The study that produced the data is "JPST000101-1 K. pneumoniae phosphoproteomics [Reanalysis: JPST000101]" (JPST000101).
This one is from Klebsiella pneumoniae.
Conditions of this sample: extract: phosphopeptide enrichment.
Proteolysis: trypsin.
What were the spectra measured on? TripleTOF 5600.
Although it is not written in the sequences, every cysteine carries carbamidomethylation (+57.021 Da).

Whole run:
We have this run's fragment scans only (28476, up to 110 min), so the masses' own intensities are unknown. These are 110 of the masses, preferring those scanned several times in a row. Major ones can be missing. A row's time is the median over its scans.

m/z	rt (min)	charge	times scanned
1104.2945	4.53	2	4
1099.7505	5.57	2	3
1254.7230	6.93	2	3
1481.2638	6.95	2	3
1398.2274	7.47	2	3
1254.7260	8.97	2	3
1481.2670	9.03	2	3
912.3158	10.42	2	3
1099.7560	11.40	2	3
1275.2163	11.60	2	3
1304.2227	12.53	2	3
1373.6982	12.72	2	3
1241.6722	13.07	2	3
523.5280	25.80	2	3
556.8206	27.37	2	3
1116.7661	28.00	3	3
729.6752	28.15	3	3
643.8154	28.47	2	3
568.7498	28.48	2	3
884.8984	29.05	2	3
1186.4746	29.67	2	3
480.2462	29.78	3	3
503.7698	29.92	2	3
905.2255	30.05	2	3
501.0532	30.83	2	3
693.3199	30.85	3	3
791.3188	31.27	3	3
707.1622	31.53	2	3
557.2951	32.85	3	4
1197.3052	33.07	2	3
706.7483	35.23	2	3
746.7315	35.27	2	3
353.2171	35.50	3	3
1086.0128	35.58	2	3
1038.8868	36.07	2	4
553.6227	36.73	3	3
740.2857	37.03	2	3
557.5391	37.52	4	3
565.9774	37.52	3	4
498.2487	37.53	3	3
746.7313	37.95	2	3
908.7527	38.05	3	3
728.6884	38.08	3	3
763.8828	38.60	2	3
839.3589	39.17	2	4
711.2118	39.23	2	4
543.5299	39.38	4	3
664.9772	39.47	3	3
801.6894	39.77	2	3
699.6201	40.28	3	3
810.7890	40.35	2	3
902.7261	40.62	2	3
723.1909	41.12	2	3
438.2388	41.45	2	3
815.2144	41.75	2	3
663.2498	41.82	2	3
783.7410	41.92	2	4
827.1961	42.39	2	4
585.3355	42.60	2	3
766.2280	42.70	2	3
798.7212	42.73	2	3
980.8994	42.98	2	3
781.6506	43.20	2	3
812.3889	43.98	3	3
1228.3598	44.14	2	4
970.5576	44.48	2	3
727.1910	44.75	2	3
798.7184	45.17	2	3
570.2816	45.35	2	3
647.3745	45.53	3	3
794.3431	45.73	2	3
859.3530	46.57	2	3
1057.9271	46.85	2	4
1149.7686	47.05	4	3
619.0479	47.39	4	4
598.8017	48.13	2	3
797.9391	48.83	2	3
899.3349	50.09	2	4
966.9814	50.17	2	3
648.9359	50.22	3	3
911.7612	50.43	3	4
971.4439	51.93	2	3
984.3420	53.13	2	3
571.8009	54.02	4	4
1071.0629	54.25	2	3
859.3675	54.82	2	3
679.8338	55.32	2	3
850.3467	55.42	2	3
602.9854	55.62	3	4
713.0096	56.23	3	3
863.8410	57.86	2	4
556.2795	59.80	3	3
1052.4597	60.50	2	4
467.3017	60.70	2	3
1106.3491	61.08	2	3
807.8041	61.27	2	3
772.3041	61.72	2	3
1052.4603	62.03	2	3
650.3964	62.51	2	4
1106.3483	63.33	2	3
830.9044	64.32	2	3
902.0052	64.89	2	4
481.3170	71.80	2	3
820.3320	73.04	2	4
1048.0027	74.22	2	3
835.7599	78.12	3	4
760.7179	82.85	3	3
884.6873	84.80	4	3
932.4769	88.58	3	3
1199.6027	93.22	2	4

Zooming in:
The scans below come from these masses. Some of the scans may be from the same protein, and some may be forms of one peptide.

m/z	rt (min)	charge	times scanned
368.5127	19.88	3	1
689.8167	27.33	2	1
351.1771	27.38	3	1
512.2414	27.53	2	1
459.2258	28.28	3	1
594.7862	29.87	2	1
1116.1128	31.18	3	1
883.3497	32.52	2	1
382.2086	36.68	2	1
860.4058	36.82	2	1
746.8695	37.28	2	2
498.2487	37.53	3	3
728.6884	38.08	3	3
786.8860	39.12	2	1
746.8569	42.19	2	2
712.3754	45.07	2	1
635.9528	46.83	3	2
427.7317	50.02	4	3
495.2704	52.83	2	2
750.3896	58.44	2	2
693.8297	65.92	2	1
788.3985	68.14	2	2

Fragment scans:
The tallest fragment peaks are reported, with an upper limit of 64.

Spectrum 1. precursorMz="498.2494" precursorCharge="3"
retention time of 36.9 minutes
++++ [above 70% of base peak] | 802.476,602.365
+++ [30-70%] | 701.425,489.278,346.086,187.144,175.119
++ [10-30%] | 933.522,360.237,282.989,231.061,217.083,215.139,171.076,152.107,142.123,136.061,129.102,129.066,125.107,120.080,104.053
Peak labels:
  104.053 imm(M)
  175.119 y1
  187.144 a2
  215.139 b2
  217.083 int TD
  231.061 int DD
  346.086 int DDD
  360.237 y3
  489.278 y4
  602.365 y5
  701.425 y6
  802.476 y7
  933.522 y8
Top hit: LTDDDMTVIEGKR (confident, 99%)

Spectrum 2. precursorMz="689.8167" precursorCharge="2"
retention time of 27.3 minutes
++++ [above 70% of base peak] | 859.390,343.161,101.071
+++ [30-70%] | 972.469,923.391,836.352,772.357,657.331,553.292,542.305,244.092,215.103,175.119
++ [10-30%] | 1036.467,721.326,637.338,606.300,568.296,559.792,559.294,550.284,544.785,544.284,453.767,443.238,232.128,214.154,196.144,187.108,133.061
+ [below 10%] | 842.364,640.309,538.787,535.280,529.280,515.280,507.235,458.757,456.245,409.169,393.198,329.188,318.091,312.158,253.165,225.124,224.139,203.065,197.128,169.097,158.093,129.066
Peak labels:
  101.071 imm(Q)
  158.093 y1-NH3
  175.119 y1
  187.108 a2
  215.103 b2
  318.091 int SN[+0.9840]D
  343.161 b3
  393.198 y3
  443.238 y4-CH4SO
  456.245 b4
  507.235 y4
  542.305 y5-CH4SO
  606.300 y5
  657.331 y6-CH4SO
  721.326 y6
  772.357 y7-CH4SO
  836.352 y7
  859.390 y8-CH4SO
  923.391 y8
  972.469 y9-CH4SO
  1036.467 y9
Top hit: VDQLSN[+0.9840]DVNAM[+15.9949]R (confident, 99%)

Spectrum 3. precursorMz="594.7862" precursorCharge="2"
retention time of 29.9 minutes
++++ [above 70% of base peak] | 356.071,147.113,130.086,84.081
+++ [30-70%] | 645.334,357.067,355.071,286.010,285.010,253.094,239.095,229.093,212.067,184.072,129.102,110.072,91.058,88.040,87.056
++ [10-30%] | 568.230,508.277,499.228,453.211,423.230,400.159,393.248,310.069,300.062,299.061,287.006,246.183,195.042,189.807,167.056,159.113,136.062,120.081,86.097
Peak labels:
  84.081 imm(K-NH3)
  87.056 a1
  88.040 imm(D)
  110.072 imm(H)
  120.081 imm(F)
  129.102 y1-H2O
  130.086 y1-NH3
  147.113 y1
  212.067 b2-NH3
  229.093 b2
  246.183 y2
  393.248 y3
  400.159 int HDF
  423.230 y7++
  453.211 int DTVH
  499.228 int VHDF
  508.277 y4
  645.334 y5
Top hit: NNDTVHDFVK (confident, 99%)

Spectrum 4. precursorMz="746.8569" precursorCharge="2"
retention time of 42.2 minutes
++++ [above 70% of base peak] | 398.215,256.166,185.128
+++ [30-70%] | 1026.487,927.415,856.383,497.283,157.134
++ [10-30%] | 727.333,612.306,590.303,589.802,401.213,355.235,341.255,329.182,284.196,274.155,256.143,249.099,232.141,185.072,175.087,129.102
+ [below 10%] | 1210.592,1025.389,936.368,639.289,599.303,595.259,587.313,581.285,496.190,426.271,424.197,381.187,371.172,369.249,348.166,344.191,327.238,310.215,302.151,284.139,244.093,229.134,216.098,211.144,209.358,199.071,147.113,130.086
Peak labels:
  157.134 a2
  185.128 b2
  232.141 y2
  256.166 b3
  284.196 int AIV
  341.255 a4
  355.235 int AAIV
  369.249 b4
  398.215 y4-H3PO4
  496.190 y4
  497.283 y5-H3PO4
  595.259 y5
  612.306 y6-H3PO4
  727.333 y7-H3PO4
  856.383 y8-H3PO4
  927.415 y9-H3PO4
  1025.389 y9
  1026.487 y10-H3PO4
  1210.592 y12-H3PO4
Top hit: IAAIVAEDDVPS[+79.9663]GR (confident, 99%)

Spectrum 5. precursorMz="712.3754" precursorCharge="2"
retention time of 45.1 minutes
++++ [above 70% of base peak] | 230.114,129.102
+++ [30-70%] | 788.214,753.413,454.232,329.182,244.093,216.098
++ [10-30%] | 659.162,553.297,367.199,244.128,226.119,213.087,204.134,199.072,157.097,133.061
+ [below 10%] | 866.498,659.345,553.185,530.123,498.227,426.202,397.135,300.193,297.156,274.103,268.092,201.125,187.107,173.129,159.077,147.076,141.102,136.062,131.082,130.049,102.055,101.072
Peak labels:
  101.072 imm(Q)
  129.102 a2
  157.097 b2
  187.107 y2-NH3
  204.134 y2
  226.119 b3-H2O
  244.128 b3
  274.103 int SAD
  297.156 b4-H2O
  300.193 int SIV
  329.182 int QIS
  367.199 y3
  454.232 y4
  553.297 y5
  753.413 y7
  866.498 y8
Top hit: GVSADQISIVSYGK (confident, 99%)

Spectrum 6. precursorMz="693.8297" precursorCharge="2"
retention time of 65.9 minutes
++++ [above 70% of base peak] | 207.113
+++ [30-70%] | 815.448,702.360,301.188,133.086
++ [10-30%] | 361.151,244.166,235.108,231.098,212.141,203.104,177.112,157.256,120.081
Peak labels:
  120.081 imm(F)
  207.113 a2
  235.108 b2
  244.166 y2
  301.188 y3
  361.151 b4-H3PO4
  702.360 y7
  815.448 y8
Top hit: SFGS[+79.9663]IIACAVGPK (leaning, 80%); or S[+79.9663]FGSIIACAVGPK (doubtful, 15%)

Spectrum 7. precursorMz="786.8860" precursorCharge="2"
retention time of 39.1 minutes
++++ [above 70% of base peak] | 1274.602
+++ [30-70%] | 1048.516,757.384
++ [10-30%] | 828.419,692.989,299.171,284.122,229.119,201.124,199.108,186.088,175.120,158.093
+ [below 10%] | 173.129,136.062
Peak labels:
  158.093 a2
  175.120 y1
  186.088 b2
  201.124 int EV-CO
  229.119 int EV
  284.122 int PEG
  299.171 b3
  757.384 y7
  828.419 y8
  1048.516 y10
  1274.602 y12
Top hit: NALPEGYAPGEVAER (fairly confident, 90%)

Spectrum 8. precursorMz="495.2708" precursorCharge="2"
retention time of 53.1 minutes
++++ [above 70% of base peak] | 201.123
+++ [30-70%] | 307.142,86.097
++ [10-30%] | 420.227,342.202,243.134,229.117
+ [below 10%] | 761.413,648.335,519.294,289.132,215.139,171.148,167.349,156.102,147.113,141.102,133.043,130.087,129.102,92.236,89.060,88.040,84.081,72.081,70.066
Peak labels:
  72.081 imm(V)
  84.081 imm(K-NH3)
  86.097 imm(L/I)
  88.040 a1
  129.102 y1-H2O
  130.087 y1-NH3
  133.043 imm(C(cam))
  147.113 y1
  201.123 a2
  215.139 int LE-CO
  229.117 b2
  243.134 int LE
  289.132 y2-H2O
  307.142 y2
  342.202 b3
  420.227 y3
  519.294 y4
  648.335 y5
  761.413 y6
Top hit: DILEVICK (confident, 99%)

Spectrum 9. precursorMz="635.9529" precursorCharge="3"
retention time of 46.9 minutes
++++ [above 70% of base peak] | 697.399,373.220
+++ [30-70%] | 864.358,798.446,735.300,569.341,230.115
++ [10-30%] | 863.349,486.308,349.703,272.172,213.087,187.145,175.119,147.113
Peak labels:
  175.119 y1
  230.115 int TGA
  272.172 y2
  373.220 y3
  486.308 y4
  569.341 y5-H3PO4
  697.399 y7-H3PO4
  735.300 b7
  798.446 y8-H3PO4
  863.349 b8
Top hit: KDGGDFDQFTGAT[+79.9663]ITPR (confident, 98%)

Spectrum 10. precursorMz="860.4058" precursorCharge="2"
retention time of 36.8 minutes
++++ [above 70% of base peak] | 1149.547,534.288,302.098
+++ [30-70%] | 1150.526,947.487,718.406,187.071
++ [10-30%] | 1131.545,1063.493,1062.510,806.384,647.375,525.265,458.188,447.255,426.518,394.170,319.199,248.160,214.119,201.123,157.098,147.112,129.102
Peak labels:
  129.102 a2
  147.112 y1
  157.098 b2
  187.071 int GE
  201.123 int IS
  214.119 b3
  248.160 y2
  302.098 int GED
  319.199 y3
  447.255 y5
  458.188 b5
  534.288 y6
  647.375 y7
  718.406 y8
  947.487 y11
  1062.510 y12
  1131.545 y13-H2O
  1149.547 y13
Top hit: GVGEDISDGGN[+0.9840]AISGAATK (confident, 98%)

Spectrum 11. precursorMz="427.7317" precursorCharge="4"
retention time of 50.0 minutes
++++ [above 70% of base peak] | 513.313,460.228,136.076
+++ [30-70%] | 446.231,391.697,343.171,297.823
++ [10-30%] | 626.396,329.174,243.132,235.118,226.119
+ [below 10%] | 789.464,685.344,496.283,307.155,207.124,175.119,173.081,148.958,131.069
Peak labels:
  136.076 imm(Y)
  175.119 y1
  207.124 int PH-CO
  226.119 int PQ
  235.118 int PH
  243.132 b4++
  307.155 b8+++
  343.171 b6++
  391.697 b7++
  460.228 b8++
  496.283 y4-NH3
  513.313 y4
  626.396 y5
  685.344 b6
  789.464 y6
Top hit: RRGDAEPHYLPQLR (confident, 99%)

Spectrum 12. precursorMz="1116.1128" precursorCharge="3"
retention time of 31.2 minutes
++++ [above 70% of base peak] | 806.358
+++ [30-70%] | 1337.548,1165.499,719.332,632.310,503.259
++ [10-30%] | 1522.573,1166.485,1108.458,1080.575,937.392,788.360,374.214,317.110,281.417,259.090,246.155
Peak labels:
  246.155 y2
  259.090 int EE
  317.110 int SND
  374.214 y3
  503.259 y4
  632.310 y5
  719.332 y6
  788.360 y7-H2O
  806.358 y7
  937.392 y8
  1108.458 y10
  1165.499 y11
Top hit: NASNDQSGEGM[+15.9949]LGAGTGM[+15.9949]DANGNGGNMSSEEQAR (fairly confident, 90%)

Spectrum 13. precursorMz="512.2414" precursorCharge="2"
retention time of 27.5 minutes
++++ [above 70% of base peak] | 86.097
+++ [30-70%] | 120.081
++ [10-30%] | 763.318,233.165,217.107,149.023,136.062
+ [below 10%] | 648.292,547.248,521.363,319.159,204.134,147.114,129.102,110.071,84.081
Peak labels:
  84.081 imm(K-NH3)
  86.097 imm(L/I)
  120.081 imm(F)
  129.102 y1-H2O
  147.114 y1
  204.134 y2
  217.107 y4++
  233.165 a2
  319.159 y3
  547.248 y5
  648.292 y6
  763.318 y7
Top hit: LFDTNNDGK (confident, 99%)

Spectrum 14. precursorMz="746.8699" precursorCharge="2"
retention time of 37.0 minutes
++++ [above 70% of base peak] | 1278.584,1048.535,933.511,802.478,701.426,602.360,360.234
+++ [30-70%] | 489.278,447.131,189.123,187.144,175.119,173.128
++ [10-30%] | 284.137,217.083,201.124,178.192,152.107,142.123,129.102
Same neutral mass as scan 1, at another charge and at about the same time. Shared peaks include scan 1's y1, y3, y4, y5, y6, y7 and y8.
Peak labels:
  173.128 int TV-CO
  175.119 y1
  187.144 a2
  201.124 int TV
  217.083 int TD
  360.234 y3
  447.131 int TDDD
  489.278 y4
  602.360 y5
  701.426 y6
  802.478 y7
  933.511 y8
  1048.535 y9
  1278.584 y11
Top hit: LTDDDMTVIEGKR (confident, 99%)

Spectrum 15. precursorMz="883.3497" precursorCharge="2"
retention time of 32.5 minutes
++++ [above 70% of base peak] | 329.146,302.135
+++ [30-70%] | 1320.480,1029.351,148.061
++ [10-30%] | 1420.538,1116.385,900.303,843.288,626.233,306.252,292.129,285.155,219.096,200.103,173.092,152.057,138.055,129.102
Peak labels:
  148.061 y1
  200.103 b2
  219.096 y2
  285.155 int GVQ
  292.129 int SFG
  329.146 y3-H2O
  626.233 b5
  843.288 b7
  900.303 b8
  1029.351 b9
  1116.385 b10
  1320.480 b12
Top hit: AQHECGCGESFGVQAE (confident, 99%)

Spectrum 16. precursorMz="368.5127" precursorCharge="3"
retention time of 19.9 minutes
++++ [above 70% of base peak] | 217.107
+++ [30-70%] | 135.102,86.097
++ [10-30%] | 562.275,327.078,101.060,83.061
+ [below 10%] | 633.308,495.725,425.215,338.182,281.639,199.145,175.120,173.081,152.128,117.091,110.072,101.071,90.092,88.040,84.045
Peak labels:
  84.045 imm(Q-NH3)
  86.097 imm(L/I)
  88.040 imm(D)
  101.071 imm(Q)
  110.072 imm(H)
  175.120 y1
  281.639 y4++
  338.182 y2
  425.215 y3
  495.725 y8++
  562.275 y4
  633.308 y5
Top hit: LDNQAHSYR (confident, 99%)

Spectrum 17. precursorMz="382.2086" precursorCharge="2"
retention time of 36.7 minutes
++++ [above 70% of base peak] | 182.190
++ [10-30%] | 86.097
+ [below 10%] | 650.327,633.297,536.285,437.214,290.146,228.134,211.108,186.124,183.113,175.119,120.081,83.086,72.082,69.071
Peak labels:
  72.082 imm(V)
  120.081 imm(F)
  175.119 y1
  228.134 b3
  437.214 y3
  536.285 y4
Top hit: AVGVDFR (fairly confident, 90%)

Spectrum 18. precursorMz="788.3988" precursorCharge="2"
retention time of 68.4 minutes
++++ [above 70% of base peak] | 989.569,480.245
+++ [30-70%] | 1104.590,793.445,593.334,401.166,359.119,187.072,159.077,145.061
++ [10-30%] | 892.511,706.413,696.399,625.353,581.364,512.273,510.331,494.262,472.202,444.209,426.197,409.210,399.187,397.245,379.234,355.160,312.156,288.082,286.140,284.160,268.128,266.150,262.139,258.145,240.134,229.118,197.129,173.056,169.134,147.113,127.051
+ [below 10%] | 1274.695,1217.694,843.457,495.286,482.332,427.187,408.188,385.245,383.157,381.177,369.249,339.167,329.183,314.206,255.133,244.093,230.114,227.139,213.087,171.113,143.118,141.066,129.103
Peak labels:
  129.103 y1-H2O
  143.118 int GI-CO
  145.061 int N[+0.9840]G-CO
  147.113 y1
  159.077 a2
  169.134 int PV-CO
  171.113 int GI
  173.056 int N[+0.9840]G
  187.072 b2
  197.129 int PV
  213.087 int DP
  229.118 int ID
  244.093 int AN[+0.9840]G
  262.139 y2
  266.150 int PVS-H2O
  284.160 int PVS
  286.140 int N[+0.9840]GI
  312.156 int DPV
  314.206 int SLI
  359.119 b4
  385.245 int SLIA
  397.245 int PVSL
  399.187 int DPVS
  401.166 int N[+0.9840]GID
  409.210 y3
  444.209 a5
  472.202 b5
  480.245 y4
  495.286 y9++
  510.331 int PVSLI
  581.364 int PVSLIA
  593.334 y5
  706.413 y6
  793.445 y7
  892.511 y8
  989.569 y9
  1104.590 y10
  1217.694 y11
  1274.695 y12
Top hit: DAN[+0.9840]GIDPVSLIAFDK (confident, 99%)

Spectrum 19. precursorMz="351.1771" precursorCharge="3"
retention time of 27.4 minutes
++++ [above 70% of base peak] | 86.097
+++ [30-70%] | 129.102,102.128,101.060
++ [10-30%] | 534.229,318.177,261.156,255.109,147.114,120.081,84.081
Peak labels:
  84.081 imm(K-NH3)
  86.097 imm(L/I)
  120.081 imm(F)
  129.102 y1-H2O
  147.114 y1
  255.109 b2-NH3
  261.156 y2
  318.177 y3
  534.229 b4
Top hit: DRFDSLGNK (confident, 99%)

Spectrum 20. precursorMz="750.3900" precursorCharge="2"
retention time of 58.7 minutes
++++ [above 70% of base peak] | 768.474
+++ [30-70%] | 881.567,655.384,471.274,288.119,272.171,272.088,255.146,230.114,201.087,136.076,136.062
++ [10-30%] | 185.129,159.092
Peak labels:
  185.129 int LA
  201.087 int EA
  255.146 y2-NH3
  272.088 b3-H2O
  272.171 y2
  288.119 int SEA
  471.274 y4
  655.384 y6
  768.474 y7
  881.567 y8
Top hit: DSSEAELLALAQPR (fairly confident, 90%)

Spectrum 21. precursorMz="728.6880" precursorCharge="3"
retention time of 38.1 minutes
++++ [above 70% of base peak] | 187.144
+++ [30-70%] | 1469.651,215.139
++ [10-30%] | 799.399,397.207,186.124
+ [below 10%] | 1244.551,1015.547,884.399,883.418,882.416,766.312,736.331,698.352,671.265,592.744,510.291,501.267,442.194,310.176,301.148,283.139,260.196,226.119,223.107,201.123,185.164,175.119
Peak labels:
  186.124 int GK
  187.144 a2
  201.123 int VT
  215.139 b2
  226.119 int PQ
  301.148 int DGK
  310.176 y2
  397.207 y3
  442.194 int PQTD
  510.291 y4
  671.265 int PQTDND
  698.352 y6
  799.399 y7
  1244.551 y11
  1469.651 y13
Top hit: TIVTDGKPQTDNDTGMISYK (fairly confident, 90%)

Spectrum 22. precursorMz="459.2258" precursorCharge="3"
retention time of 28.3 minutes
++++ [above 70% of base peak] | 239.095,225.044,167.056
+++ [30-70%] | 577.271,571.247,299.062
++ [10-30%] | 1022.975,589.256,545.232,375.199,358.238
Peak labels:
  375.199 y4
  571.247 b5-H2O
  577.271 y6
  589.256 b5
Top hit: RDDTTPLAMGGNK (fairly confident, 90%)

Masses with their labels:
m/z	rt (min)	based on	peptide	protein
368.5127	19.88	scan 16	LDNQAHSYR	lpp
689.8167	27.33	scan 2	VDQLSN[+0.9840]DVNAM[+15.9949]R	lpp
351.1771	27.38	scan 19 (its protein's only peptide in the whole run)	DRFDSLGNK	tgt (rests on one peptide)
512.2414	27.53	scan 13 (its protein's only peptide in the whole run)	LFDTNNDGK	Glycine betaine ABC transporter substrate-binding protein (A0A0W8ABX9) (rests on one peptide)
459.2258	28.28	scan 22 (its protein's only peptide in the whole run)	RDDTTPLAMGGNK	dcyD (rests on one peptide)
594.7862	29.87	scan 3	NNDTVHDFVK	Cytosol non-specific dipeptidase (A0AB73VWP7)
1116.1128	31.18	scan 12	NASNDQSGEGM[+15.9949]LGAGTGM[+15.9949]DANGNGGNMSSEEQAR	pal
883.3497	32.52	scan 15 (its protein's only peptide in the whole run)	AQHECGCGESFGVQAE	sufA (rests on one peptide)
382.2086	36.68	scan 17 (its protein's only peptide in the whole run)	AVGVDFR	Ribitol/Xylitol/Arabitol transporter (A0A927E1A3) (rests on one peptide)
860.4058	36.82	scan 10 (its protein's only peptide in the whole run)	GVGEDISDGGN[+0.9840]AISGAATK	Entericidin B membrane lipoprotein (A0A8D6Q5B4) (rests on one peptide)
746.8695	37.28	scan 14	LTDDDMTVIEGKR	CsbD family protein (A0A8D6F1M6)
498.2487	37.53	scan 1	LTDDDMTVIEGKR	CsbD family protein (A0A8D6F1M6)
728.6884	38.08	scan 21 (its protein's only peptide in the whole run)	TIVTDGKPQTDNDTGMISYK	Lipoprotein (A0A0J4XR98) (rests on one peptide)
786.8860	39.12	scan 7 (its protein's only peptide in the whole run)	NALPEGYAPGEVAER	yfcE (rests on one peptide)
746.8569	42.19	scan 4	IAAIVAEDDVPS[+79.9663]GR	hutI
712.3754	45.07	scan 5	GVSADQISIVSYGK	pal
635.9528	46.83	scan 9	KDGGDFDQFTGAT[+79.9663]ITPR	rsxG
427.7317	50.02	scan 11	RRGDAEPHYLPQLR	minE
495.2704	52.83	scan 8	DILEVICK	minE
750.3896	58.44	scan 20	DSSEAELLALAQPR	hutI
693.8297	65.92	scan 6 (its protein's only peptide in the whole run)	SFGS[+79.9663]IIACAVGPK (site uncertain)	VWA domain-containing protein (A0A367U4S1) (rests on one peptide)
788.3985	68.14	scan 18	DAN[+0.9840]GIDPVSLIAFDK	rplD

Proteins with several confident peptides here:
- Scans 2 and 16: 2 peptides of Major outer membrane lipoprotein Lpp (lpp, A6TAE1). These scans cover residues 41-52 and 69-77 of its 78 residues.
- Scans 4 and 20: 2 peptides of Imidazolonepropionase (hutI, A6T6K7). These scans cover residues 42-55 and 113-126 of its 405 residues.
- Scans 5 and 12: 2 peptides of Peptidoglycan-associated lipoprotein (pal, W9BFA7). These scans cover residues 35-68 and 146-159 of its 182 residues.
- Scans 8 and 11: 2 peptides of Cell division topological specificity factor (minE, A6TAX5). These scans cover residues 30-43 and 45-52 of its 89 residues.